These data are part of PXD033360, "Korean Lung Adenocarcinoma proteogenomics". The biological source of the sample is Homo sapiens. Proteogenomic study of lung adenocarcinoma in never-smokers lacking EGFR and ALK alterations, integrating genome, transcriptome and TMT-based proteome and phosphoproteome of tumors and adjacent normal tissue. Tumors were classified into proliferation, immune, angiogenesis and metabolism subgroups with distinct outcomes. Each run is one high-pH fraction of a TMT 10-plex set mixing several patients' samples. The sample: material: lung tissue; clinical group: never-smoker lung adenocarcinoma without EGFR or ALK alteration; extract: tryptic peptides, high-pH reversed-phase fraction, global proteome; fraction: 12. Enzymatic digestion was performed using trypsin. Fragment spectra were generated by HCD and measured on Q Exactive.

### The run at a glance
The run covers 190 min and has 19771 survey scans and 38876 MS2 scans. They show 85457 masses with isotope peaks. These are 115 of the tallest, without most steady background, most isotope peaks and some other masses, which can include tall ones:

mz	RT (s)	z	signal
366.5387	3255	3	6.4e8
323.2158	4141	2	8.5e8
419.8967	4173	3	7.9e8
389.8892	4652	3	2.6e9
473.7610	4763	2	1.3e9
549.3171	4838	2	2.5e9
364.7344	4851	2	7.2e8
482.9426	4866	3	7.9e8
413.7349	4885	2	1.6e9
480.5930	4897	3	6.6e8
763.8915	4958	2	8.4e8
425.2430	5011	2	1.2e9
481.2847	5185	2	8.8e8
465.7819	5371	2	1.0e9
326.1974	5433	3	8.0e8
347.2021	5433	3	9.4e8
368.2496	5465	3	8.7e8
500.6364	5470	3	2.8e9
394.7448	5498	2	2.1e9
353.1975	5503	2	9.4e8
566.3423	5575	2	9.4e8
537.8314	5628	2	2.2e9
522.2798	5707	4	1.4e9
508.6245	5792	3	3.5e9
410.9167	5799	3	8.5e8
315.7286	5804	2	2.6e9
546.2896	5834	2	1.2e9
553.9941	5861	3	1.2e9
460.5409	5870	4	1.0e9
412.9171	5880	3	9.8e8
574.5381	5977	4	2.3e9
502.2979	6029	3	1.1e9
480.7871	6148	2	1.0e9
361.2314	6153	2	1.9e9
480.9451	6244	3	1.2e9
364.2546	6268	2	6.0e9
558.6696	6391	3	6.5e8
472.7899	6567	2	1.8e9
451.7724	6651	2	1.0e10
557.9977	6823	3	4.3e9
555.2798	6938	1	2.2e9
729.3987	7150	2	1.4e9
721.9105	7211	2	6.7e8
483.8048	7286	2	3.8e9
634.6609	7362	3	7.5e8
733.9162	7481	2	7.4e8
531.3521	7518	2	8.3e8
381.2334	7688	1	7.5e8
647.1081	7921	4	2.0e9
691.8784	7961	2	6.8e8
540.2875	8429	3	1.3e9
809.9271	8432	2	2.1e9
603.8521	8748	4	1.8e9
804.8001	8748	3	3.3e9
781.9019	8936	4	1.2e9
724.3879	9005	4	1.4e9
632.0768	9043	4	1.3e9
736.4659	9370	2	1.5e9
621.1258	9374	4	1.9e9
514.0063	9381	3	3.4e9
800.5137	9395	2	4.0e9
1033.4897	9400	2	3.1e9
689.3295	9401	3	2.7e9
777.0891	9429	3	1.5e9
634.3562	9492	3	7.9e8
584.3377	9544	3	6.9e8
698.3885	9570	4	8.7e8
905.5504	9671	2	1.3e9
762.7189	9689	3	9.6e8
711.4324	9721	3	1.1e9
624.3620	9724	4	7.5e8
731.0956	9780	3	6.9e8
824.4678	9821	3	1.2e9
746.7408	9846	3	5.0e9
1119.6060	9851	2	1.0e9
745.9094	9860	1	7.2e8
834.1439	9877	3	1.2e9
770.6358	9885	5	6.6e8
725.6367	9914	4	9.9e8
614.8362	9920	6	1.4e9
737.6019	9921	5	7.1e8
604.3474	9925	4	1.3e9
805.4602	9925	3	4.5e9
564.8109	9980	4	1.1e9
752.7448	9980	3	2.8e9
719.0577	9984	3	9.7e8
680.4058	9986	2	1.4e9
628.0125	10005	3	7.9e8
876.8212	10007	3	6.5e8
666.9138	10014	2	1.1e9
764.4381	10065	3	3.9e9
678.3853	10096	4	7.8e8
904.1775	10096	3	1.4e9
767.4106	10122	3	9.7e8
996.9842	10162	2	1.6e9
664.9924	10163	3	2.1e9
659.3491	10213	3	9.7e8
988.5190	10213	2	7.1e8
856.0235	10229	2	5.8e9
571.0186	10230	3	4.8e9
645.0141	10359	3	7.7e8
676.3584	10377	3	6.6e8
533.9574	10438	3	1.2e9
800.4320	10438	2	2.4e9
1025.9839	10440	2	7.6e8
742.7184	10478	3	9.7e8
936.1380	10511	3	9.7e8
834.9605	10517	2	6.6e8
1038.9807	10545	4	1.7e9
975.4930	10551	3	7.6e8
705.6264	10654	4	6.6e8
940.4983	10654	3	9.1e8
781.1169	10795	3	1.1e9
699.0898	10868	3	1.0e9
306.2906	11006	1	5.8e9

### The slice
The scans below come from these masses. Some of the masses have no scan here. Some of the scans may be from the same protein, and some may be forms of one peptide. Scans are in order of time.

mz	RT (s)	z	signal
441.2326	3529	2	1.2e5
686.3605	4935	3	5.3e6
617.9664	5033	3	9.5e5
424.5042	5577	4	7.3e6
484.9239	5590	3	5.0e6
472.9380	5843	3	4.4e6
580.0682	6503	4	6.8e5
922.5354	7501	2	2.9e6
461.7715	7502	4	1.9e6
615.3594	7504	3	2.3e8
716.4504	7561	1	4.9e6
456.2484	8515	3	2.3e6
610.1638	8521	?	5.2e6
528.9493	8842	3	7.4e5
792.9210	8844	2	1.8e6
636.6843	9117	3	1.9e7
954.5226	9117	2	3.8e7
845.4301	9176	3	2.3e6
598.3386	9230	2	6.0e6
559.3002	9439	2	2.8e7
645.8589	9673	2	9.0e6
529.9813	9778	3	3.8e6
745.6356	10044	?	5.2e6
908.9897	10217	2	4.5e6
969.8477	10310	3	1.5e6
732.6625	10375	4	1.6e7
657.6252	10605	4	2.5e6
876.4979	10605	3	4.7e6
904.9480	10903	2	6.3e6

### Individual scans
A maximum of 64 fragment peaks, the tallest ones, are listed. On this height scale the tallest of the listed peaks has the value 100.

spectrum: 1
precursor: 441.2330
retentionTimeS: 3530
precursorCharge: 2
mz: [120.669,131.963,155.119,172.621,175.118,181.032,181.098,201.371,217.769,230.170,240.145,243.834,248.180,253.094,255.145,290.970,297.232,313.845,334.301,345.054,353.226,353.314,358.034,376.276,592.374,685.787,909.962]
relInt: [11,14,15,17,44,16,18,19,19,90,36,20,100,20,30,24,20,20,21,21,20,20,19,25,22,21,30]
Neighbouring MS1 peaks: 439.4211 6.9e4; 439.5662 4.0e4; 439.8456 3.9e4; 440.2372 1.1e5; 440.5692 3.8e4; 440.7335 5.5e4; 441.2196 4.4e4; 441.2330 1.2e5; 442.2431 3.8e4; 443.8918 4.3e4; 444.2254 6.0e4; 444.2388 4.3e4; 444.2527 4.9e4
Ion assignments: nothing assigned
Rank 1: no reliable match

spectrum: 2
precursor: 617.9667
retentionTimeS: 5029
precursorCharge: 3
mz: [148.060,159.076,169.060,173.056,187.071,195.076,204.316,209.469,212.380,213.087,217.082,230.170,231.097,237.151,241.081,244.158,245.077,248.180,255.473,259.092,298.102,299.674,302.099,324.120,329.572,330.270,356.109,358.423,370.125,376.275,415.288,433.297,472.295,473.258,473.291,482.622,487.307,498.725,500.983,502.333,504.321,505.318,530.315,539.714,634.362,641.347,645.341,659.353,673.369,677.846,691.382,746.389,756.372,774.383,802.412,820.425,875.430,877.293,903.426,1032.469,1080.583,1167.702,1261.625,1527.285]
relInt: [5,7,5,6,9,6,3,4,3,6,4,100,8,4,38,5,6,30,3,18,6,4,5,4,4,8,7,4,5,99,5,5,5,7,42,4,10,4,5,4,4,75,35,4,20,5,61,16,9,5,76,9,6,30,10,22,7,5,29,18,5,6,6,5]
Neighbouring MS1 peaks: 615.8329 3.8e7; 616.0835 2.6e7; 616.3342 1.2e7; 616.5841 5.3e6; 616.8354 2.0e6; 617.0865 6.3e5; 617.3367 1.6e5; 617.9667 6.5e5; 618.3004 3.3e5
Ion assignments: 376.275 -> y1+ +K[TMT6plex], 505.318 -> y2+ +E, 634.362 -> y3+ +E, 691.382 -> y4+ +G, 820.425 -> y5+ +E, 473.291 -> b2+ +DK[TMT6plex], 237.151 -> b2++, 530.315 -> b3+ +G, 645.341 -> b4+ +D, 774.383 -> b5+ +E, 903.426 -> b6+ +E, 1032.469 -> b7+ +E, 487.307 -> y2-H2O+, 244.158 -> y2-H2O++, 673.369 -> y4-H2O+, 802.412 -> y5-H2O+, 756.372 -> b5-H2O+, 746.389 -> a5+, 875.430 -> a6+, 159.076 -> int EG-CO, 169.060 -> int EG-H2O, 173.056 -> int GD, 187.071 -> int EG, 217.082 -> int DE-CO, 231.097 -> int EE-CO, 241.081 -> int EE-H2O, 245.077 -> int DE, 259.092 -> int EE, 302.099 -> int GDE, 415.288 -> int K[TMT6plex]G, 659.353 -> int K[TMT6plex]GDE, 230.170 -> whole tag
Rank 1: DK[TMT6plex]GDEEEEGEEK[TMT6plex]
P(correct): 0.99
Protein: Calnexin (CANX, P27824)

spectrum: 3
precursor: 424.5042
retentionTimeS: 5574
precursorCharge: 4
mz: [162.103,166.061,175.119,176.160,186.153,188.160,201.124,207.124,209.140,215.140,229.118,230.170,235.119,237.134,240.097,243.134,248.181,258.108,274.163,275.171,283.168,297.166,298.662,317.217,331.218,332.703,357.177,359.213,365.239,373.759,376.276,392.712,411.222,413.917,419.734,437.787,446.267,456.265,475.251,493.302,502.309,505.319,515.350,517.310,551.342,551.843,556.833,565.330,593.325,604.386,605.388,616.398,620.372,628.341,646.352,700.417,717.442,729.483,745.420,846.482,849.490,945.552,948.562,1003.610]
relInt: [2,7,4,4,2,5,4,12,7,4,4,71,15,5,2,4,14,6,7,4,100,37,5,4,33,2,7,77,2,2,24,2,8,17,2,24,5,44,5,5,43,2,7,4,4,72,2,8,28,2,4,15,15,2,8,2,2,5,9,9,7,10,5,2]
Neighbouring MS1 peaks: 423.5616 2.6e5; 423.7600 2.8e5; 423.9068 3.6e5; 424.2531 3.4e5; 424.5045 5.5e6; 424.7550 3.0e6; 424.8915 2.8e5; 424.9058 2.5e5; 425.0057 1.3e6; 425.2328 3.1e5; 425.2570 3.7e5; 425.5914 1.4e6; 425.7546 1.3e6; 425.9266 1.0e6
Ion assignments: 376.276 -> y1+ +K[TMT6plex], 317.217 -> y3++ +TR, 373.759 -> y4++ +I, 437.787 -> y5++ +Q, 1003.610 -> y6+ +E, 502.309 -> y6++, 551.843 -> y7++ +V, 620.372 -> y8++ +H, 413.917 -> y8+++, 446.267 -> y9+++ +P, 359.213 -> b1+ +[TMT6plex]-E, 456.265 -> b2+ +P, 593.325 -> b3+ +H, 297.166 -> b3++, 411.222 -> b5++ +VE, 475.251 -> b6++ +Q, 515.350 -> y2-NH3+, 616.398 -> y3-NH3+, 729.483 -> y4-NH3+, 493.302 -> y6-H2O++, 331.218 -> a1+, 565.330 -> a3+, 201.124 -> int VE-CO, 207.124 -> int PH-CO, 209.140 -> int HV-CO, 215.140 -> int IT, 229.118 -> int VE, 235.119 -> int PH, 237.134 -> int HV, 240.097 -> int EQ-H2O, 258.108 -> int EQ, 357.177 -> int VEQ, 230.170 -> whole tag
Rank 1: [TMT6plex]-EPHVEQITRK[TMT6plex]
P(correct): 0.99
Protein: Peroxynitrite isomerase THAP4 (THAP4, Q8WY91)

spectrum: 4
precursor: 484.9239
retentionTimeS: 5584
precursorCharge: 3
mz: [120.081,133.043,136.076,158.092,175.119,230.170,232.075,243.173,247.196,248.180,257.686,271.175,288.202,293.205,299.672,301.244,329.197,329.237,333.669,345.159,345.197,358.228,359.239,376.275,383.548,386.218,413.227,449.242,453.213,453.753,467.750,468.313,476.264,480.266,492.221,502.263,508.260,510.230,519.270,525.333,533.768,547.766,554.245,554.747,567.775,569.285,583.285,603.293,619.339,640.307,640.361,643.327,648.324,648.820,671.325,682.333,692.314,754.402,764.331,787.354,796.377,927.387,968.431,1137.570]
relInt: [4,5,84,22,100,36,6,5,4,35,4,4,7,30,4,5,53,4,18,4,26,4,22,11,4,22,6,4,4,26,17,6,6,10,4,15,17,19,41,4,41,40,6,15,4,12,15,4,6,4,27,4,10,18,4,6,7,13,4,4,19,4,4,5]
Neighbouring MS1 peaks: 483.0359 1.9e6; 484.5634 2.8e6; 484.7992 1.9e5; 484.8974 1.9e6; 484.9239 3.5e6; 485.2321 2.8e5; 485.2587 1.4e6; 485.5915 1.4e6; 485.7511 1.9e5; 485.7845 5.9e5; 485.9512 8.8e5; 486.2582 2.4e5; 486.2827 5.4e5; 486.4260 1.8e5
Ion assignments: 175.119 -> y1+ +R, 288.202 -> y2+ +L, 359.239 -> y3+ +A, 519.270 -> y4+ +C[Carbamidomethyl], 682.333 -> y5+ +Y, 796.377 -> y6+ +N, 968.431 -> y8+ +GD, 329.237 -> b1+ +[TMT6plex]-V, 243.173 -> b2++ +R, 329.197 -> b4++ +GD, 386.218 -> b5++ +N, 467.750 -> b6++ +Y, 547.766 -> b7++ +C[Carbamidomethyl], 583.285 -> b8++ +A, 158.092 -> y1-NH3+, 271.175 -> y2-NH3+, 468.313 -> b2-NH3+, 525.333 -> b3-NH3+, 640.361 -> b4-NH3+, 754.402 -> b5-NH3+, 301.244 -> a1+, 232.075 -> int C[Carbamidomethyl]A, 345.159 -> int C[Carbamidomethyl]AL, 133.043 -> imm. C(cam), 136.076 -> imm. Y, 230.170 -> whole tag
Rank 1: [TMT6plex]-VRGDNYC[Carbamidomethyl]ALR
P(correct): 0.99
Protein: Ubiquitin thioesterase otulin (OTULIN, Q96BN8)

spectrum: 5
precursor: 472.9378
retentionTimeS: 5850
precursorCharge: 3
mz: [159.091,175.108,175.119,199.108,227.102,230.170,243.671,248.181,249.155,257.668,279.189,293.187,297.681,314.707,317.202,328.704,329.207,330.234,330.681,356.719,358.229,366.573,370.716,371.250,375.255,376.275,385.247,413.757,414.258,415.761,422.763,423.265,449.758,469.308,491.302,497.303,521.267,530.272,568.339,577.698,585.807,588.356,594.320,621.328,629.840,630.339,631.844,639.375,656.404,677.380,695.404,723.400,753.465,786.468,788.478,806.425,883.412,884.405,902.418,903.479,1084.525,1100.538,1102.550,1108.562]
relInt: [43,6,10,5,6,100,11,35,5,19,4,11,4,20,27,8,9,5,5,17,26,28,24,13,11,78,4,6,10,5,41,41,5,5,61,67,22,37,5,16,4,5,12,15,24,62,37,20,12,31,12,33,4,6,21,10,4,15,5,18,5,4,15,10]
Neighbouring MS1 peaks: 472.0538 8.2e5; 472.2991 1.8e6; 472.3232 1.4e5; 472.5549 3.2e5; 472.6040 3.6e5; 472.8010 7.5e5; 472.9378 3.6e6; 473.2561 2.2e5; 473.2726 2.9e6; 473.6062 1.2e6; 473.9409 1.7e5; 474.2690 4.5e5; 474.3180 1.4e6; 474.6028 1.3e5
Ion assignments: 376.275 -> y1+ +K[TMT6plex], 491.302 -> y2+ +D, 677.380 -> y3+ +W, 806.425 -> y4+ +E, 903.479 -> y5+ +P, 358.229 -> b1+ +[TMT6plex]-Q, 257.668 -> b2++ +R, 370.716 -> b4++ +PE, 521.267 -> b6++ +WD, 330.681 -> y3-NH3++, 497.303 -> b2-NH3+, 249.155 -> b2-NH3++, 297.681 -> b3-NH3++, 723.400 -> b4-NH3+, 330.234 -> a1+, 159.091 -> imm. W, 230.170 -> whole tag
Rank 1: [TMT6plex]-QRPEWDK[TMT6plex]
P(correct): 0.99
Protein: Acyl-coenzyme A thioesterase 11 (ACOT11, Q8WXI4)

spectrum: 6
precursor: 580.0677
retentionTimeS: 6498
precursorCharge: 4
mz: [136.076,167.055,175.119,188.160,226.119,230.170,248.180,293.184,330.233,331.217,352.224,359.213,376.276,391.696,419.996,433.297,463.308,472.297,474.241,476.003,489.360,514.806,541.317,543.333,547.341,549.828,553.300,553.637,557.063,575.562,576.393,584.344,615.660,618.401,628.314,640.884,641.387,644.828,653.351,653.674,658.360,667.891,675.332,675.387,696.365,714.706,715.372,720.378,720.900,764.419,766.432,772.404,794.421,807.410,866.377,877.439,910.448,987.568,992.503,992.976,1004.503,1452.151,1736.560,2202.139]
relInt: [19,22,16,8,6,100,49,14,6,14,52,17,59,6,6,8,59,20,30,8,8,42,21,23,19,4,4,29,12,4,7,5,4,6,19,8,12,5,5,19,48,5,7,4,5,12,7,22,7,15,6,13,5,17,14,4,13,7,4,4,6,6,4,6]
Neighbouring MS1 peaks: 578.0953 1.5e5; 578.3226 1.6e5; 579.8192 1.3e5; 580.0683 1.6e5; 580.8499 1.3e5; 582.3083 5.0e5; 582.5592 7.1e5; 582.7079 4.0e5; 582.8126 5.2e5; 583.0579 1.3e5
Ion assignments: 376.276 -> y1+ +K[TMT6plex], 433.297 -> y2+ +G, 547.341 -> y3+ +N, 352.224 -> y4++ +R, 514.806 -> y7++ +PID, 553.637 -> y12+++, 615.660 -> y14+++ +AD, 653.351 -> y15+++ +L, 359.213 -> b1+ +[TMT6plex]-E, 472.297 -> b2+ +L, 543.333 -> b3+ +A, 658.360 -> b4+ +D, 772.404 -> b5+ +N, 644.828 -> b9++, 807.410 -> b12++ +PID, 584.344 -> y8-NH3++, 640.884 -> y9-NH3++, 720.900 -> y10-NH3++, 764.419 -> y11-NH3++, 331.217 -> a1+, 575.562 -> precursor-NH3++++, 230.170 -> whole tag, 641.387 -> y9-NH3++ isotope
Rank 1: [TMT6plex]-ELADNSC[Carbamidomethyl]LRPIDRNGK[TMT6plex] via the M+1 peak
P(correct): 0.99
Protein: Ubiquitin carboxyl-terminal hydrolase 40 (USP40, Q9NVE5)

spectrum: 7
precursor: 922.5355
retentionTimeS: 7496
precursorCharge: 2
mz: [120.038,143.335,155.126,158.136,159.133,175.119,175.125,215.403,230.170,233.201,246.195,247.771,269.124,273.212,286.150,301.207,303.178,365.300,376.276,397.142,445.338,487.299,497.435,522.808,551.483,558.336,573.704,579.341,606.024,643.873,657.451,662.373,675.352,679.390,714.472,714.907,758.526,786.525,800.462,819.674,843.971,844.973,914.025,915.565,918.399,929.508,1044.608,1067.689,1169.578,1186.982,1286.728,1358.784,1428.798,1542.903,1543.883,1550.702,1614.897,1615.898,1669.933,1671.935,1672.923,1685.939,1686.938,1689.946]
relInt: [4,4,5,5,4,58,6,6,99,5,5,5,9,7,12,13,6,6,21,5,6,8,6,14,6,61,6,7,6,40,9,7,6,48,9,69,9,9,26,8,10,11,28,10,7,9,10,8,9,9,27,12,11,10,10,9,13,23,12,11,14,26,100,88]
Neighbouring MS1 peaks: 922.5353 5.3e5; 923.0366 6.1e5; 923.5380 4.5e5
Ion assignments: 175.119 -> y1+ +R, 303.178 -> y2+ +Q, 487.299 -> y4+ +AL, 558.336 -> y5+ +A, 800.462 -> y7+ +LE, 929.508 -> y8+ +E, 301.207 -> b1+ +[TMT6plex]-A, 786.525 -> b3+ +K[TMT6plex]Q, 915.565 -> b4+ +E, 1044.608 -> b5+ +E, 1286.728 -> b7+ +LE, 643.873 -> b7++, 679.390 -> b8++ +A, 1428.798 -> b9+ +A, 714.907 -> b9++, 1669.933 -> b11+ +LQ, 286.150 -> y2-NH3+, 1169.578 -> y10-NH3+, 273.212 -> a1+, 758.526 -> a3+, 914.025 -> precursor-NH3++, 230.170 -> whole tag
Rank 1: [TMT6plex]-AK[TMT6plex]QEELEAALQR
P(correct): 0.99
Protein: Keratin, type II cytoskeletal 7 (KRT7, P08729) (or a close relative)

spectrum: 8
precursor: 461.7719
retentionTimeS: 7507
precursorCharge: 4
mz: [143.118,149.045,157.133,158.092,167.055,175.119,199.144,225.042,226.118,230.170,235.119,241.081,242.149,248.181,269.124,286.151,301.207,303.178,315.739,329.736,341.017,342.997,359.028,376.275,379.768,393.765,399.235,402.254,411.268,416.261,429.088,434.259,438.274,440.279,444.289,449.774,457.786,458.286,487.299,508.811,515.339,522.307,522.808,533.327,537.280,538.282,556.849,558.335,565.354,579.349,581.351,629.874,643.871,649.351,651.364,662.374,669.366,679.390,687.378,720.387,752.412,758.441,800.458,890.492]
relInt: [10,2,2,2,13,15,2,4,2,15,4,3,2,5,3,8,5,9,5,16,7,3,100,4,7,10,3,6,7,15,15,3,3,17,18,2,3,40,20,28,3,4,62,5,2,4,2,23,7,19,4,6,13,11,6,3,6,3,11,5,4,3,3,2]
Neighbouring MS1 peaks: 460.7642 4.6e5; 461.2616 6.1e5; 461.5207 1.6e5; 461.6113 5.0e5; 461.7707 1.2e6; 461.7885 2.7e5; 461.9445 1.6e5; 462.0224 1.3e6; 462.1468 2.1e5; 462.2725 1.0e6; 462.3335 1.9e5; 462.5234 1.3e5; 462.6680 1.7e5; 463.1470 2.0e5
The same neutral mass as scan 7, at another charge and at about the same time. The peaks in common include scan 7's b1+, b7++, b8++, y1+, y2+, y4+, y5+ and y7+.
Ion assignments: 175.119 -> y1+ +R, 303.178 -> y2+ +Q, 416.261 -> y3+ +L, 487.299 -> y4+ +A, 558.335 -> y5+ +A, 687.378 -> y6+ +E, 800.458 -> y7+ +L, 301.207 -> b1+ +[TMT6plex]-A, 329.736 -> b2++ +K[TMT6plex], 393.765 -> b3++ +Q, 458.286 -> b4++ +E, 522.808 -> b5++ +E, 579.349 -> b6++ +L, 643.871 -> b7++ +E, 679.390 -> b8++ +A, 158.092 -> y1-NH3+, 286.151 -> y2-NH3+, 399.235 -> y3-NH3+, 669.366 -> y6-H2O+, 449.774 -> b4-NH3++, 242.149 -> int LQ, 230.170 -> whole tag
Rank 1: [TMT6plex]-AK[TMT6plex]QEELEAALQR
P(correct): 0.99
Protein: Keratin, type II cytoskeletal 7 (KRT7, P08729) (or a close relative)

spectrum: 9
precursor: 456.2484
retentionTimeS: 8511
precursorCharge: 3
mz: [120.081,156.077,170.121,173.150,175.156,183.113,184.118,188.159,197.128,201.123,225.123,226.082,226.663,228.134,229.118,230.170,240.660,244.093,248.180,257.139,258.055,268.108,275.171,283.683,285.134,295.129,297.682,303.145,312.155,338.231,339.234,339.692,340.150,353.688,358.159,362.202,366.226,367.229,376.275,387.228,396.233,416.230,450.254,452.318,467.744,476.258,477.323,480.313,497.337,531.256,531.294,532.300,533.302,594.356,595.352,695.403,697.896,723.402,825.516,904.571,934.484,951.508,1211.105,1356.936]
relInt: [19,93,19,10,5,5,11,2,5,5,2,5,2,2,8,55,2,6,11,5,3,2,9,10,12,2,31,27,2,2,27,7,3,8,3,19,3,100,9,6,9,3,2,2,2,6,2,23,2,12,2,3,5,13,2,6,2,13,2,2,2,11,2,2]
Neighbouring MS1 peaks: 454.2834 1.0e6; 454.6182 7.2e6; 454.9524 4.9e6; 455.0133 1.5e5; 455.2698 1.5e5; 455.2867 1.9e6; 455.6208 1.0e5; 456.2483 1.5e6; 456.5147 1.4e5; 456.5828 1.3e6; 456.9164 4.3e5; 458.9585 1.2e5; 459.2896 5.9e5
Ion assignments: 156.077 -> y1+ +H, 303.145 -> y2+ +F, 416.230 -> y3+ +L, 531.256 -> y4+ +D, 367.229 -> b1+ +[TMT6plex]-H, 184.118 -> b1++, 480.313 -> b2+ +L, 240.660 -> b2++, 594.356 -> b3+ +N, 297.682 -> b3++, 723.402 -> b4+ +E, 362.202 -> b4++, 951.508 -> b6+ +ID, 476.258 -> b6++, 285.134 -> y2-H2O+, 353.688 -> b4-NH3++, 934.484 -> b6-NH3+, 467.744 -> b6-NH3++, 339.234 -> a1+, 452.318 -> a2+, 695.403 -> a4+, 201.123 -> int ID-CO, 226.082 -> int NE-H2O, 228.134 -> int LN, 229.118 -> int ID, 244.093 -> int NE, 340.150 -> int EID-H2O, 358.159 -> int EID, 120.081 -> imm. F, 230.170 -> whole tag
Rank 1: [TMT6plex]-HLNEIDLFH
P(correct): 0.99
Protein: Prostaglandin E synthase 3 (PTGES3, Q15185)

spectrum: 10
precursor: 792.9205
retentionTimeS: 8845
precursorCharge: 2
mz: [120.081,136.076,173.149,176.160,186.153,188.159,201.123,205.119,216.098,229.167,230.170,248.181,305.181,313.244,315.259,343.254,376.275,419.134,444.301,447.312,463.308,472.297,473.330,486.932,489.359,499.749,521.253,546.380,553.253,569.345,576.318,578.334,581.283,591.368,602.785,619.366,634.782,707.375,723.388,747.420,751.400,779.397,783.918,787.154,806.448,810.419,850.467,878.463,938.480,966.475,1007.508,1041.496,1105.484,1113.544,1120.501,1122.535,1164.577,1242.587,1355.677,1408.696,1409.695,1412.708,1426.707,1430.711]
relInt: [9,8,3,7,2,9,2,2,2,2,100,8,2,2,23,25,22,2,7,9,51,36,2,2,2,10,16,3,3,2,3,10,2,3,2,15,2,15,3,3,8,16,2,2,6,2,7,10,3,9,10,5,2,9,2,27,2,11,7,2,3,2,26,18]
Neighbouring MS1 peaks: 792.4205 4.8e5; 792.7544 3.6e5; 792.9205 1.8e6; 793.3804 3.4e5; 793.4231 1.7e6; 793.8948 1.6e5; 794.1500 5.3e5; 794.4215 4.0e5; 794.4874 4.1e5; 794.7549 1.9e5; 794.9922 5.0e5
Ion assignments: 376.275 -> y1+ +K[TMT6plex], 463.308 -> y2+ +S, 578.334 -> y3+ +D, 707.375 -> y4+ +E, 806.448 -> y5+ +V, 966.475 -> y6+ +C[Carbamidomethyl], 1113.544 -> y7+ +F, 1242.587 -> y8+ +E, 343.254 -> b1+ +[TMT6plex]-I, 472.297 -> b2+ +E, 619.366 -> b3+ +F, 779.397 -> b4+ +C[Carbamidomethyl], 878.463 -> b5+ +V, 1007.508 -> b6+ +E, 1122.535 -> b7+ +D, 315.259 -> a1+, 444.301 -> a2+, 591.368 -> a3+, 751.400 -> a4+, 850.467 -> a5+, 783.918 -> precursor-H2O++, 120.081 -> imm. F, 230.170 -> whole tag
Rank 1: [TMT6plex]-IEFC[Carbamidomethyl]VEDSK[TMT6plex]
P(correct): 0.99
Protein: Prostaglandin E synthase 3 (PTGES3, Q15185)

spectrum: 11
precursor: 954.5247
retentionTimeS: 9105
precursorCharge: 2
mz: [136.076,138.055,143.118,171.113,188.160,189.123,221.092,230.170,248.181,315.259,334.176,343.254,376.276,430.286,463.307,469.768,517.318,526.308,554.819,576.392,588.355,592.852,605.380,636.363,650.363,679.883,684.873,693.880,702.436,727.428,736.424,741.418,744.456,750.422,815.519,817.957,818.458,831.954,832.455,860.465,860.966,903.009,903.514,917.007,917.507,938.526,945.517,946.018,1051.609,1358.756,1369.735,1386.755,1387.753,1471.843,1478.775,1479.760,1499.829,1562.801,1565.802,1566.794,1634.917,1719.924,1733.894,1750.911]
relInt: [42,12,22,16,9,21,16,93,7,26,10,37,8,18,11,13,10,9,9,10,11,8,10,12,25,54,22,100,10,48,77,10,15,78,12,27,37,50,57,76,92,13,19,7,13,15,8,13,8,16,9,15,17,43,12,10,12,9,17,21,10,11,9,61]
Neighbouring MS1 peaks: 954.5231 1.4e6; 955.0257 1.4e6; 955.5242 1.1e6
Ion assignments: 189.123 -> y2+ +LG, 1565.802 -> y17+, 343.254 -> b1+ +[TMT6plex]-L, 430.286 -> b2+ +S, 517.318 -> b3+ +S, 588.355 -> b4+ +A, 744.456 -> b5+ +R, 650.363 -> b12++, 1386.755 -> b13+ +S, 693.880 -> b13++, 1499.829 -> b14+ +L, 750.422 -> b14++, 831.954 -> b15++ +Y, 1719.924 -> b16+ +G, 860.465 -> b16++, 917.007 -> b17++ +L, 171.113 -> y2-H2O+, 727.428 -> b5-NH3+, 938.526 -> b8-NH3+, 1051.609 -> b9-NH3+, 526.308 -> b9-NH3++, 554.819 -> b10-NH3++, 1369.735 -> b13-NH3+, 684.873 -> b13-H2O++, 741.418 -> b14-H2O++, 315.259 -> a1+, 1358.756 -> a13+, 1471.843 -> a14+, 945.517 -> precursor-H2O++, 946.018 -> precursor-NH3++, 221.092 -> int YG, 334.176 -> int LYG, 136.076 -> imm. Y, 230.170 -> whole tag, 832.455 -> b15++ isotope, 860.966 -> b16++ isotope, 917.507 -> b17++ isotope, 1387.753 -> b13+ isotope, 1566.794 -> y17+ isotope
Rank 1: [TMT6plex]-LSSARPGGLGSSSLYGLG
P(correct): 0.99
Protein: Keratin, type II cytoskeletal 7 (KRT7, P08729) (or a close relative)

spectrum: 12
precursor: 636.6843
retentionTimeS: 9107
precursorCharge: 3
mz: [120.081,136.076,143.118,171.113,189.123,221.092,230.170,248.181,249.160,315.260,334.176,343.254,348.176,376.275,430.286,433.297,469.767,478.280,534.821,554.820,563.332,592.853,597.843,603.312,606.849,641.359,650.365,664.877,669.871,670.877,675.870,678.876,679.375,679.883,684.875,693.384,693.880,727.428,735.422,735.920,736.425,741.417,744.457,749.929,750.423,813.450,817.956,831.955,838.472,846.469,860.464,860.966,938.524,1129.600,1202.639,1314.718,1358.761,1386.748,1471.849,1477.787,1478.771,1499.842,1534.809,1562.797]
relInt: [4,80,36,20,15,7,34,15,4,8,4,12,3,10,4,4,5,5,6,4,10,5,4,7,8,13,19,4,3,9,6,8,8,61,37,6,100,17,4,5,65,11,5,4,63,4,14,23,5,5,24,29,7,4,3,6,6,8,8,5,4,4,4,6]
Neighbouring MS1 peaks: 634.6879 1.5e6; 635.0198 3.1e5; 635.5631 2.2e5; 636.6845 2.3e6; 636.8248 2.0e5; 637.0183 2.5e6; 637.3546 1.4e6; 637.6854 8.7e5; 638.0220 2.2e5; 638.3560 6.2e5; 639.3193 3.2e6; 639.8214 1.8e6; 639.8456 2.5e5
Same neutral mass as scan 11, in a different charge state and at about the same time. Shared peaks include scan 11's b12++, b13+, b13++, b14+, b14++, b15++, b16++ and y2+.
Ion assignments: 189.123 -> y2+ +LG, 1478.771 -> y16+, 343.254 -> b1+ +[TMT6plex]-L, 430.286 -> b2+ +S, 744.457 -> b5+ +SAR, 478.280 -> b8++ +PGG, 534.821 -> b9++ +L, 563.332 -> b10++ +G, 606.849 -> b11++ +S, 650.365 -> b12++ +S, 1386.748 -> b13+ +S, 693.880 -> b13++, 1499.842 -> b14+ +L, 750.423 -> b14++, 831.955 -> b15++ +Y, 860.464 -> b16++ +G, 171.113 -> y2-H2O+, 727.428 -> b5-NH3+, 938.524 -> b8-NH3+, 469.767 -> b8-NH3++, 554.820 -> b10-NH3++, 597.843 -> b11-H2O++, 641.359 -> b12-H2O++, 684.875 -> b13-H2O++, 741.417 -> b14-H2O++, 315.260 -> a1+, 1358.761 -> a13+, 1471.849 -> a14+, 221.092 -> int YG, 334.176 -> int LYG, 136.076 -> imm. Y, 230.170 -> whole tag, 860.966 -> b16++ isotope
Rank 1: [TMT6plex]-LSSARPGGLGSSSLYGLG
P(correct): 0.99
Protein: Keratin, type II cytoskeletal 7 (KRT7, P08729) (or a close relative)

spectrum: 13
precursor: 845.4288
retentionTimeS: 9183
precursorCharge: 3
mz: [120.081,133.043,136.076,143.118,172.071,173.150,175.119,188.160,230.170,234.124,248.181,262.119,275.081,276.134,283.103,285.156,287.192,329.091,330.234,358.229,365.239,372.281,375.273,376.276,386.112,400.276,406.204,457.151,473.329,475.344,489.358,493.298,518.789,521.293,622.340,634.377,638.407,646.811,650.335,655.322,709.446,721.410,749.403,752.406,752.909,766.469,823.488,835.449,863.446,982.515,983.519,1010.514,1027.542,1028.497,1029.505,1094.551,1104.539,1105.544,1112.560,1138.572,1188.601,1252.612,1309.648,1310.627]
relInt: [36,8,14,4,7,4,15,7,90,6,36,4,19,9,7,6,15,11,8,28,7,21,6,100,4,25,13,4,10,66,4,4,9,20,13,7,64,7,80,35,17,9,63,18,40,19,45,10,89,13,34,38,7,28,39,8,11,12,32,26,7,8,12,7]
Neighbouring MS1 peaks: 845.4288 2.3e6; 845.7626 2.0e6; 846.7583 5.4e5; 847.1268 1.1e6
Ion assignments: 376.276 -> y1+ +K[TMT6plex], 475.344 -> y2+ +V, 638.407 -> y3+ +Y, 709.446 -> y4+ +A, 766.469 -> y5+ +G, 823.488 -> y6+ +G, 983.519 -> y7+ +C[Carbamidomethyl], 1112.560 -> y8+ +E, 358.229 -> b1+ +[TMT6plex]-Q, 521.293 -> b2+ +Y, 650.335 -> b3+ +E, 749.403 -> b4+ +V, 863.446 -> b5+ +N, 1010.514 -> b6+ +F, 1138.572 -> b7+ +Q, 1252.612 -> b8+ +N, 1309.648 -> b9+ +G, 1094.551 -> y8-H2O+, 330.234 -> a1+, 493.298 -> a2+, 622.340 -> a3+, 721.410 -> a4+, 835.449 -> a5+, 982.515 -> a6+, 172.071 -> int NG, 234.124 -> int NF-CO, 262.119 -> int NF, 275.081 -> int C[Carbamidomethyl]GG, 276.134 -> int FQ, 285.156 -> int NGI, 120.081 -> imm. F, 133.043 -> imm. C(cam), 136.076 -> imm. Y, 230.170 -> whole tag
Rank 1: [TMT6plex]-QYEVNFQNGIEC[Carbamidomethyl]GGAYVK[TMT6plex]
P(correct): 0.99
Protein: Calnexin (CANX, P27824)

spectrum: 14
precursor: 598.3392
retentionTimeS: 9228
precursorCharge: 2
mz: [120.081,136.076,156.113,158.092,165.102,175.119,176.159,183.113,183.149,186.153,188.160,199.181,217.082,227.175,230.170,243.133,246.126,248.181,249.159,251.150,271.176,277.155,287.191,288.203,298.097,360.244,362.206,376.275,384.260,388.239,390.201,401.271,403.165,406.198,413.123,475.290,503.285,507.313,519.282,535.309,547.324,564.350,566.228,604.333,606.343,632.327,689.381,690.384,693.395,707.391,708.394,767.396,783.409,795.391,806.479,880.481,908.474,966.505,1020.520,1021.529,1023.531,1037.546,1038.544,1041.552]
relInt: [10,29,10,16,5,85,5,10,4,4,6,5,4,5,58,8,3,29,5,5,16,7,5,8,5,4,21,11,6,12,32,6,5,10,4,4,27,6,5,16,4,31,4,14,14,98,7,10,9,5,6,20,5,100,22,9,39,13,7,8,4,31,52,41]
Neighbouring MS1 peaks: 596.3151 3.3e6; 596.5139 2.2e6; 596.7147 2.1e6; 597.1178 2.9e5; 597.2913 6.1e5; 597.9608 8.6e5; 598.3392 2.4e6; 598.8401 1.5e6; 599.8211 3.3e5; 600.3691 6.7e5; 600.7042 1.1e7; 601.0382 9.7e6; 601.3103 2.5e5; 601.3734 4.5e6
Ion assignments: 175.119 -> y1+ +R, 288.203 -> y2+ +L, 564.350 -> y4+ +YL, 693.395 -> y5+ +E, 806.479 -> y6+ +L, 390.201 -> b1+ +[TMT6plex]-C[Carbamidomethyl], 503.285 -> b2+ +L, 632.327 -> b3+ +E, 795.391 -> b4+ +Y, 908.474 -> b5+ +L, 158.092 -> y1-NH3+, 271.176 -> y2-NH3+, 384.260 -> y3-NH3+, 547.324 -> y4-NH3+, 362.206 -> a1+, 475.290 -> a2+, 604.333 -> a3+, 767.396 -> a4+, 880.481 -> a5+, 199.181 -> int LL-CO, 227.175 -> int LL, 243.133 -> int LE, 249.159 -> int YL-CO, 277.155 -> int YL, 406.198 -> int LEY, 519.282 -> int LEYL, 136.076 -> imm. Y, 230.170 -> whole tag
Rank 1: [TMT6plex]-C[Carbamidomethyl]LEYLLR
P(correct): 0.99
Protein: Serine/threonine-protein phosphatase 6 regulatory ankyrin repeat subunit A (ANKRD28, O15084)

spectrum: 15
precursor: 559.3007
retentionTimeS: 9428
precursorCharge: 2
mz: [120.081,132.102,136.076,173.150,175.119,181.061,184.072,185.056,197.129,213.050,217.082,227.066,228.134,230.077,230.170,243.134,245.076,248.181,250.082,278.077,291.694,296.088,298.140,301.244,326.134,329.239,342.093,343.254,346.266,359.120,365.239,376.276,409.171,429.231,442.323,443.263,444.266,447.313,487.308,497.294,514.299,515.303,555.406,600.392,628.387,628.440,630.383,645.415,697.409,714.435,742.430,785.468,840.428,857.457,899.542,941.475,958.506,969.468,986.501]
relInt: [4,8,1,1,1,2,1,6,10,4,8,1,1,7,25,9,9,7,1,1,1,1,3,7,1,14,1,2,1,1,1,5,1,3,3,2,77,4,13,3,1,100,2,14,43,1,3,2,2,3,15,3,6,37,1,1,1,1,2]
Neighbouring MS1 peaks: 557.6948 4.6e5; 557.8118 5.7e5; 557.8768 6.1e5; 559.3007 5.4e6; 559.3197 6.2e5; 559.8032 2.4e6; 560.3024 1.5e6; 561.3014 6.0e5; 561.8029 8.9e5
Ion assignments: 132.102 -> y1+ +I, 329.239 -> b1+ +[TMT6plex]-V, 444.266 -> b2+ +D, 515.303 -> b3+ +A, 628.387 -> b4+ +L, 742.430 -> b5+ +N, 857.457 -> b6+ +D, 986.501 -> b7+ +E, 243.134 -> y2-H2O+, 497.294 -> b3-H2O+, 840.428 -> b6-NH3+, 969.468 -> b7-NH3+, 301.244 -> a1+, 487.308 -> a3+, 600.392 -> a4+, 714.435 -> a5+, 958.506 -> a7+, 217.082 -> int DE-CO, 227.066 -> int DE-H2O, 228.134 -> int LN, 230.077 -> int ND, 245.076 -> int DE, 359.120 -> int NDE, 230.170 -> whole tag
Rank 1: [TMT6plex]-VDALNDEI
P(correct): 0.99
Protein: Keratin, type II cytoskeletal 7 (KRT7, P08729) (or a close relative)

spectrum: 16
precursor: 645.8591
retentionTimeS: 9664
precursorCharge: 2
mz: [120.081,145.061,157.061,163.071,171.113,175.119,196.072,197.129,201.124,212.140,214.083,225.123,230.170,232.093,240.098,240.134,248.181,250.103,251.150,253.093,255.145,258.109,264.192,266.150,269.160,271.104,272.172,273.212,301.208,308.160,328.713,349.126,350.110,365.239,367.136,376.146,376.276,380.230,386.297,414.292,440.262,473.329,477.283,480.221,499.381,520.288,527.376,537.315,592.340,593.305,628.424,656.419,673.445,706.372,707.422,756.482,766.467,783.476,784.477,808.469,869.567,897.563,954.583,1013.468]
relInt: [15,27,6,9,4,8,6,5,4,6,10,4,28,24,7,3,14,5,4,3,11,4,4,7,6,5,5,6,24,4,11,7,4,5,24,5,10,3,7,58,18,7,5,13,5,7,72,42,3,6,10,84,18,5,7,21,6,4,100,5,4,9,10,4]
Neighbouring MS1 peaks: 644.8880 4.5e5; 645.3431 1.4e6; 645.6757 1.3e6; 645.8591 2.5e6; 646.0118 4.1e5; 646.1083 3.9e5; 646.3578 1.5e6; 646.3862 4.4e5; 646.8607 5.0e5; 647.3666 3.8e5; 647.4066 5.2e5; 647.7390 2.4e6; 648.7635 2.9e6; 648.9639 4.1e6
Ion assignments: 163.071 -> y2+ +GS, 250.103 -> y3+ +S, 301.208 -> b1+ +[TMT6plex]-A, 414.292 -> b2+ +L, 527.376 -> b3+ +L, 656.419 -> b4+ +E, 784.477 -> b5+ +Q, 897.563 -> b6+ +L, 954.583 -> b7+ +G, 145.061 -> y2-H2O+, 232.093 -> y3-H2O+, 376.146 -> y5-H2O+, 766.467 -> b5-H2O+, 273.212 -> a1+, 386.297 -> a2+, 499.381 -> a3+, 628.424 -> a4+, 756.482 -> a5+, 869.567 -> a6+, 171.113 -> int LG, 240.098 -> int EQ-H2O, 258.109 -> int EQ, 230.170 -> whole tag
Rank 1: [TMT6plex]-ALLEQLGSSGS
P(correct): 0.99
Protein: NLR family member X1 (NLRX1, Q86UT6)

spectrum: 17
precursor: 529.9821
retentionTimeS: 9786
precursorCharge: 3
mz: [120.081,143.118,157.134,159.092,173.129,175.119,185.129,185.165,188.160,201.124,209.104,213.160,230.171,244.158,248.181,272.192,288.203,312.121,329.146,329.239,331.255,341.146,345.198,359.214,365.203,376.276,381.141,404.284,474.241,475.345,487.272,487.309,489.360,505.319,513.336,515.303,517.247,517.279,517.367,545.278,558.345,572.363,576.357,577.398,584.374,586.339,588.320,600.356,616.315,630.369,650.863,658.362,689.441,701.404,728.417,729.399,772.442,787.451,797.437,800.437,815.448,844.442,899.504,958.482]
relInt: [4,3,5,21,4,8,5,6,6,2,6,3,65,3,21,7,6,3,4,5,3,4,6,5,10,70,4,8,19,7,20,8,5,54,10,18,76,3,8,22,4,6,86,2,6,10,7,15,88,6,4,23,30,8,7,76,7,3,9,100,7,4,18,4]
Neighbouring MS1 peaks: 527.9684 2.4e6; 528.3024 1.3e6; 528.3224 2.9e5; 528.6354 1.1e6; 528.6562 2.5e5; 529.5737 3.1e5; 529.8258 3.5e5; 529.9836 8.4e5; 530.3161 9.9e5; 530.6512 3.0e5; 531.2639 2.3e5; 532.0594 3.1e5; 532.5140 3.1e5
Ion assignments: 376.276 -> y1+ +K[TMT6plex], 505.319 -> y2+ +E, 576.357 -> y3+ +A, 689.441 -> y4+ +I, 345.198 -> b1+ +[TMT6plex]-D, 517.247 -> b3+ +GD, 616.315 -> b4+ +V, 729.399 -> b5+ +L, 800.437 -> b6+ +A, 899.504 -> b7+ +V, 487.309 -> y2-H2O+, 244.158 -> y2-H2O++, 558.345 -> y3-H2O+, 588.320 -> a4+, 701.404 -> a5+, 772.442 -> a6+, 157.134 -> int LA-CO, 185.129 -> int LA, 185.165 -> int VL-CO, 213.160 -> int VL, 230.171 -> whole tag
Rank 1: [TMT6plex]-DGDVLAVIAEK[TMT6plex]
P(correct): 0.99
Protein: WD repeat-containing protein 19 (WDR19, Q8NEZ3)

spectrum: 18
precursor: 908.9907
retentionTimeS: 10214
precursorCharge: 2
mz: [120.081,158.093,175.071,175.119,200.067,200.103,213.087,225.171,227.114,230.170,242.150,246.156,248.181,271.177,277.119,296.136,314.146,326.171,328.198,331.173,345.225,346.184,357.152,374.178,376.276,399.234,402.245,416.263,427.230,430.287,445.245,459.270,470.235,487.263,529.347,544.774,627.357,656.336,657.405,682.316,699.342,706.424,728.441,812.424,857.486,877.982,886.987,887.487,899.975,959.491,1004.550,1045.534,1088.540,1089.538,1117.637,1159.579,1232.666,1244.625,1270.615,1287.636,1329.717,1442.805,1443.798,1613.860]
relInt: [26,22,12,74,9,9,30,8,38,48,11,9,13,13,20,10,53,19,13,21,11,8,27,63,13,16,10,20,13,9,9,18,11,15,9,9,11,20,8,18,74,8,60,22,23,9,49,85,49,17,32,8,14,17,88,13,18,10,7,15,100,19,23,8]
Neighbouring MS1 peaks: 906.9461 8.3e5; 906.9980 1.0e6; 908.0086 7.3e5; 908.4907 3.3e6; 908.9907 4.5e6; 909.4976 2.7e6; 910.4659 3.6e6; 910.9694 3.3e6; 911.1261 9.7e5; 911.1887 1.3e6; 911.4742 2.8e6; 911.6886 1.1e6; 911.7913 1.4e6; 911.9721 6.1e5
Ion assignments: nothing assigned
Rank 1: no confident match

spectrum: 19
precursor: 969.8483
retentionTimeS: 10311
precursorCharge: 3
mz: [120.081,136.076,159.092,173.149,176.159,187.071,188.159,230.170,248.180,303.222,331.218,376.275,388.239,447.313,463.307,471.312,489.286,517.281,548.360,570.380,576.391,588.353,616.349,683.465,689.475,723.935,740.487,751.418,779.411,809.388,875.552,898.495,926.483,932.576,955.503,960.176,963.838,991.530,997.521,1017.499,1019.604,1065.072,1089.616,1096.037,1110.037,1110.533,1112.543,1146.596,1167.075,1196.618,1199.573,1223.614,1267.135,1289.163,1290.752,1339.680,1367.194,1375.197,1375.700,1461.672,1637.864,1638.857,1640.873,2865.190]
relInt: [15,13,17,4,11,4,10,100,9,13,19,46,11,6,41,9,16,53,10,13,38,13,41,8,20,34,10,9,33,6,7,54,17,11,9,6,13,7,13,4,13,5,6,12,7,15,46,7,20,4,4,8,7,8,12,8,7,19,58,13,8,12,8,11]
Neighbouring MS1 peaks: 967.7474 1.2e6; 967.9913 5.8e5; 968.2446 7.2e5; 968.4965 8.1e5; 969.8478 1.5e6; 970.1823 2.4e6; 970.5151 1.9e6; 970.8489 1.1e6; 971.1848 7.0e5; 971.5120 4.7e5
Ion assignments: 376.275 -> y1+ +K[TMT6plex], 463.307 -> y2+ +S, 576.391 -> y3+ +L, 689.475 -> y4+ +I, 875.552 -> y5+ +W, 932.576 -> y6+ +G, 1019.604 -> y7+ +S, 1290.752 -> y10+ +GTL, 723.935 -> y11++ +R, 898.495 -> y14++ +SFD, 991.530 -> y16++ +AD, 1065.072 -> y17++ +F, 1146.596 -> y18++ +Y, 1289.163 -> y21++ +GEV, 331.218 -> b1+ +[TMT6plex]-T, 388.239 -> b2+ +G, 517.281 -> b3+ +E, 616.349 -> b4+ +V, 779.411 -> b5+ +Y, 926.483 -> b6+ +F, 997.521 -> b7+ +A, 1112.543 -> b8+ +D, 1199.573 -> b9+ +S, 1461.672 -> b11+ +FD, 809.388 -> b12++ +R, 1110.037 -> b18++, 303.222 -> a1+, 489.286 -> a3+, 588.353 -> a4+, 751.418 -> a5+, 963.838 -> precursor-H2O+++, 187.071 -> int GE, 120.081 -> imm. F, 136.076 -> imm. Y, 159.092 -> imm. W, 230.170 -> whole tag, 1110.533 -> b18++ isotope
Rank 1: [TMT6plex]-TGEVYFADSFDRGTLSGWILSK[TMT6plex]
P(correct): 0.99
Protein: Calnexin (CANX, P27824)

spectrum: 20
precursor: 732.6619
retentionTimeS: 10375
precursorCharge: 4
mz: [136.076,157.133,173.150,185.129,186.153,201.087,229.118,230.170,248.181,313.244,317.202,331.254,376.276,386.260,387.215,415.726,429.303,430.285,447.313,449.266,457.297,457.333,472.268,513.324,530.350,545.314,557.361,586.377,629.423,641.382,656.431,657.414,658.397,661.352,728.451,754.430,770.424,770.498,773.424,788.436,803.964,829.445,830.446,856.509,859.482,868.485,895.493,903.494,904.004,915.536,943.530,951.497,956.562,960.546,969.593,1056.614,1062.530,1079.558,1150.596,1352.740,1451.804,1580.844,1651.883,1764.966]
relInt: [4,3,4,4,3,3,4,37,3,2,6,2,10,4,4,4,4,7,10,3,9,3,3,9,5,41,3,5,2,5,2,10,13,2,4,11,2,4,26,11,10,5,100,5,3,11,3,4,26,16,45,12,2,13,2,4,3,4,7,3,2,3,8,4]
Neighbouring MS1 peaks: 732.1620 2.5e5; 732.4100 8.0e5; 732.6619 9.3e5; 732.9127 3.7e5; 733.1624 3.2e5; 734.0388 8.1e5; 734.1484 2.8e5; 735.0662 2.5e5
Ion assignments: 376.276 -> y1+ +K[TMT6plex], 447.313 -> y2+ +A, 317.202 -> b1+ +[TMT6plex]-S, 430.285 -> b2+ +L, 545.314 -> b3+ +D, 658.397 -> b4+ +L, 773.424 -> b5+ +D, 830.446 -> b6+ +G, 943.530 -> b7+ +I, 1056.614 -> b8+ +I, 956.562 -> b14++, 429.303 -> y2-H2O+, 530.350 -> y3-CH4SO+, 788.436 -> y5-CH4SO+, 951.497 -> y6-CH4SO+, 1079.558 -> y7-CH4SO+, 1150.596 -> y8-CH4SO+, 915.536 -> a7+, 157.133 -> int IA-CO, 185.129 -> int IA, 201.087 -> int AE, 229.118 -> int LD, 457.333 -> int VK[TMT6plex], 557.361 -> int K[TMT6plex]AQ, 586.377 -> int EVK[TMT6plex], 656.431 -> int VK[TMT6plex]AQ, 657.414 -> int AEVK[TMT6plex], 136.076 -> imm. Y, 230.170 -> whole tag
Rank 1: [TMT6plex]-SLDLDGIIAEVK[TMT6plex]AQYEEM[Oxidation]AK[TMT6plex] via the M+1 peak
P(correct): 0.90
Protein: Keratin, type II cytoskeletal 7 (KRT7, P08729) (or a close relative)

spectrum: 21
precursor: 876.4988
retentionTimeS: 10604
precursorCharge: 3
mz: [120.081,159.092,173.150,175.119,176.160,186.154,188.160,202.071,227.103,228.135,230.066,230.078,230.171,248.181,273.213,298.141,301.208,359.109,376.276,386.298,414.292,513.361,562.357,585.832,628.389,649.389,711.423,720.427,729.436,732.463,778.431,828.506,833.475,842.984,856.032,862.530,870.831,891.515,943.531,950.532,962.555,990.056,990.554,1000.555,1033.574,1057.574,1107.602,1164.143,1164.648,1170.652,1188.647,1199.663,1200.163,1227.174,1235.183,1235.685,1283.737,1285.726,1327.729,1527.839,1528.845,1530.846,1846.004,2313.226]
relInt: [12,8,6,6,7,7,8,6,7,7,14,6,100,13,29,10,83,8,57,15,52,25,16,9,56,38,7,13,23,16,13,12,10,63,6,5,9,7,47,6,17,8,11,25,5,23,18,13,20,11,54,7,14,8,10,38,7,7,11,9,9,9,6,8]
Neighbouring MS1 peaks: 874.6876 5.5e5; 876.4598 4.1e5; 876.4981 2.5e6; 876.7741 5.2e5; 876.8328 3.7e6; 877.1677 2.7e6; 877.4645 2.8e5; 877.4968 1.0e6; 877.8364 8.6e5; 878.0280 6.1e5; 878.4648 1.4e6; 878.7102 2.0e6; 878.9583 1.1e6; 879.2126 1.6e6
Ion assignments: 376.276 -> y1+ +K[TMT6plex], 562.357 -> y2+ +W, 649.389 -> y3+ +S, 778.431 -> y4+ +E, 891.515 -> y5+ +L, 962.555 -> y6+ +A, 1188.647 -> y8+ +PE, 842.984 -> y12++, 1000.555 -> y15++ +TVD, 1107.602 -> y17++ +VD, 1164.143 -> y18++ +I, 301.208 -> b1+ +[TMT6plex]-A, 414.292 -> b2+ +I, 513.361 -> b3+ +V, 628.389 -> b4+ +D, 729.436 -> b5+ +T, 828.506 -> b6+ +V, 943.531 -> b7+ +D, 1057.574 -> b8+ +N, 1170.652 -> b9+ +L, 1283.737 -> b10+ +L, 720.427 -> b11++ +R, 833.475 -> b13++ +PE, 990.056 -> b16++ +ALE, 1033.574 -> b17++ +S, 1327.729 -> y9-NH3+, 711.423 -> b5-H2O+, 273.213 -> a1+, 386.298 -> a2+, 870.831 -> precursor-NH3+++, 227.103 -> int PE, 228.135 -> int NL, 230.078 -> int DN, 298.141 -> int PEA, 159.092 -> imm. W, 230.171 -> whole tag, 990.554 -> b16++ isotope, 1164.648 -> y18++ isotope
Rank 1: [TMT6plex]-AIVDTVDNLLRPEALESWK[TMT6plex]
P(correct): 0.99
Protein: Adhesion G protein-coupled receptor L2 (ADGRL2, O95490)

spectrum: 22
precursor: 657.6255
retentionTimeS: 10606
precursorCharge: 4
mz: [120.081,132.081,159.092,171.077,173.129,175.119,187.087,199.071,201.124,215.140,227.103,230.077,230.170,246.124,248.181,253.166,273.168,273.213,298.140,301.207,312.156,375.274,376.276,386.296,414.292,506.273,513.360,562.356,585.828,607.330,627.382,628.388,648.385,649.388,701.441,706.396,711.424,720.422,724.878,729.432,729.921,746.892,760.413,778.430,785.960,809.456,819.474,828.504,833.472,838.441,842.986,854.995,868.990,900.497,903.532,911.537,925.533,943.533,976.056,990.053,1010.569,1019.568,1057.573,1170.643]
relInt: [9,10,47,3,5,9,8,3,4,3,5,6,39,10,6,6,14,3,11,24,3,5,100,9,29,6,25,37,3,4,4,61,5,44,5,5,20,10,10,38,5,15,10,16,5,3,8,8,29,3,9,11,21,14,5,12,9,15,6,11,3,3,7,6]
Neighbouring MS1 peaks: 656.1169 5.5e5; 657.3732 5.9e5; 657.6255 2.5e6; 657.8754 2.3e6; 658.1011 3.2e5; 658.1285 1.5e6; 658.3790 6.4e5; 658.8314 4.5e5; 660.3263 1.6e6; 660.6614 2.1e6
Same neutral mass as scan 21, at another charge and at about the same time. Shared peaks include that scan's b11++, b13++, b16++, y1+, y2+, y3+, y4+ and y12++.
Ion assignments: 376.276 -> y1+ +K[TMT6plex], 562.356 -> y2+ +W, 649.388 -> y3+ +S, 778.430 -> y4+ +E, 785.960 -> y11++, 842.986 -> y12++ +N, 900.497 -> y13++ +D, 301.207 -> b1+ +[TMT6plex]-A, 414.292 -> b2+ +I, 513.360 -> b3+ +V, 628.388 -> b4+ +D, 729.432 -> b5+ +T, 828.504 -> b6+ +V, 943.533 -> b7+ +D, 1057.573 -> b8+ +N, 720.422 -> b11++ +LLR, 833.472 -> b13++ +PE, 868.990 -> b14++ +A, 925.533 -> b15++ +L, 990.053 -> b16++ +E, 273.168 -> y2-NH3++, 760.413 -> y4-H2O+, 711.424 -> b5-H2O+, 273.213 -> a1+, 386.296 -> a2+, 701.441 -> a5+, 173.129 -> int TV-CO, 201.124 -> int TV, 227.103 -> int PE, 230.077 -> int DN, 298.140 -> int PEA, 159.092 -> imm. W, 230.170 -> whole tag
Rank 1: [TMT6plex]-AIVDTVDNLLRPEALESWK[TMT6plex]
P(correct): 0.99
Protein: Adhesion G protein-coupled receptor L2 (ADGRL2, O95490)

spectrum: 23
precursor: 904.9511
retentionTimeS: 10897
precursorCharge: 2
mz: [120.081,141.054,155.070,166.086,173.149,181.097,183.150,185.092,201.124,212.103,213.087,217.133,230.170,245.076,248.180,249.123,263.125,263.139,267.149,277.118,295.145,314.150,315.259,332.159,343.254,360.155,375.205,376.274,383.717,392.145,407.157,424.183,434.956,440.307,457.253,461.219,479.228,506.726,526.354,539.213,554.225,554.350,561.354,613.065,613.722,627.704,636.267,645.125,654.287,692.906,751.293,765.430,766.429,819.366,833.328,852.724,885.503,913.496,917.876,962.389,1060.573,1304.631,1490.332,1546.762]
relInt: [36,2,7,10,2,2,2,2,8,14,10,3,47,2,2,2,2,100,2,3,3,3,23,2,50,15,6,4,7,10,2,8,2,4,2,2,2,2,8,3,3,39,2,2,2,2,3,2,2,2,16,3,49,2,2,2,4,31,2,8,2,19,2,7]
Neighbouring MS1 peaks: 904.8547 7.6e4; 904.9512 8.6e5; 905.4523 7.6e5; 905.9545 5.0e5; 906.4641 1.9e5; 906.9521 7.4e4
Ion assignments: 166.086 -> y1+ +F, 263.139 -> y2+ +P, 343.254 -> b1+ +[TMT6plex]-I, 440.307 -> b2+ +P, 554.350 -> b3+ +N, 766.429 -> b5+ +PD, 913.496 -> b6+ +F, 1060.573 -> b7+ +F, 1304.631 -> b9+ +ED, 1546.762 -> b11+ +LE, 315.259 -> a1+, 526.354 -> a3+, 885.503 -> a6+, 185.092 -> int PD-CO, 212.103 -> int PN, 213.087 -> int PD, 245.076 -> int ED, 249.123 -> int FE-CO, 267.149 -> int FF-CO, 277.118 -> int FE, 295.145 -> int FF, 360.155 -> int PDF, 392.145 -> int FED, 424.183 -> int FFE, 539.213 -> int DFFE, 636.267 -> int PDFFE, 751.293 -> int PDFFED, 120.081 -> imm. F, 230.170 -> whole tag
Rank 1: [TMT6plex]-IPNPDFFEDLEPF
P(correct): 0.99
Protein: Calnexin (CANX, P27824)

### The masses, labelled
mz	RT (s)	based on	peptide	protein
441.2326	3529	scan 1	no label	-
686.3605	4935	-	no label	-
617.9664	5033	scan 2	DK[TMT6plex]GDEEEEGEEK[TMT6plex]	CANX
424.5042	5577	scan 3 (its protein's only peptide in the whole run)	[TMT6plex]-EPHVEQITRK[TMT6plex]	THAP4 (rests on one peptide)
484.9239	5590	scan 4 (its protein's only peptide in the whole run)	[TMT6plex]-VRGDNYC[Carbamidomethyl]ALR	OTULIN (rests on one peptide)
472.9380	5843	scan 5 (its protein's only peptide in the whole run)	[TMT6plex]-QRPEWDK[TMT6plex]	ACOT11 (rests on one peptide)
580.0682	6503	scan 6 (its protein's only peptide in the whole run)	[TMT6plex]-ELADNSC[Carbamidomethyl]LRPIDRNGK[TMT6plex] via the M+1 peak	USP40 (rests on one peptide)
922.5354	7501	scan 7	[TMT6plex]-AK[TMT6plex]QEELEAALQR	KRT7 (or a close relative)
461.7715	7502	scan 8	[TMT6plex]-AK[TMT6plex]QEELEAALQR	KRT7 (or a close relative)
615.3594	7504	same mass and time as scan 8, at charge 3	[TMT6plex]-AK[TMT6plex]QEELEAALQR	KRT7 (or a close relative)
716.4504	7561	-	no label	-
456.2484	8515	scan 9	[TMT6plex]-HLNEIDLFH	PTGES3
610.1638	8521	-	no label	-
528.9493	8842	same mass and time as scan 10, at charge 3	[TMT6plex]-IEFC[Carbamidomethyl]VEDSK[TMT6plex]	PTGES3
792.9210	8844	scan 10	[TMT6plex]-IEFC[Carbamidomethyl]VEDSK[TMT6plex]	PTGES3
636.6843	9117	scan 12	[TMT6plex]-LSSARPGGLGSSSLYGLG	KRT7 (or a close relative)
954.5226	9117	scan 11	[TMT6plex]-LSSARPGGLGSSSLYGLG	KRT7 (or a close relative)
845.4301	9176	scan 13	[TMT6plex]-QYEVNFQNGIEC[Carbamidomethyl]GGAYVK[TMT6plex]	CANX
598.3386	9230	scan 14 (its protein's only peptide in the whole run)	[TMT6plex]-C[Carbamidomethyl]LEYLLR	ANKRD28 (rests on one peptide)
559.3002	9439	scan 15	[TMT6plex]-VDALNDEI	KRT7 (or a close relative)
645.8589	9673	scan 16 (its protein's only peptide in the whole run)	[TMT6plex]-ALLEQLGSSGS	NLRX1 (rests on one peptide)
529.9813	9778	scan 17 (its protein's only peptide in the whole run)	[TMT6plex]-DGDVLAVIAEK[TMT6plex]	WDR19 (rests on one peptide)
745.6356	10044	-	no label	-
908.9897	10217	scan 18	no label	-
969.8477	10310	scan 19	[TMT6plex]-TGEVYFADSFDRGTLSGWILSK[TMT6plex]	CANX
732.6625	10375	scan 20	[TMT6plex]-SLDLDGIIAEVK[TMT6plex]AQYEEM[Oxidation]AK[TMT6plex] via the M+1 peak	KRT7 (or a close relative)
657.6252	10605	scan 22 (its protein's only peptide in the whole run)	[TMT6plex]-AIVDTVDNLLRPEALESWK[TMT6plex]	ADGRL2 (rests on one peptide)
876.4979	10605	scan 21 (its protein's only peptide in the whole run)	[TMT6plex]-AIVDTVDNLLRPEALESWK[TMT6plex]	ADGRL2 (rests on one peptide)
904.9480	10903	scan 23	[TMT6plex]-IPNPDFFEDLEPF	CANX

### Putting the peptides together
- Scans 2, 13, 19 and 23: 4 peptides of Calnexin (CANX, P27824). These scans cover residues 66-87, 149-166, 402-414 and 536-547 of its 592 residues.
- Scans 7, 8, 11, 12, 15 and 20: 4 peptides of Keratin, type II cytoskeletal 7 (KRT7, P08729). These scans cover residues 26-43, 215-222, 254-273 and 352-363 of its 469 residues. 1 of the peptides could also come from a close relative.
- Scans 9 and 10: 2 peptides of Prostaglandin E synthase 3 (PTGES3, Q15185). These scans cover residues 17-25 and 49-57 of its 160 residues.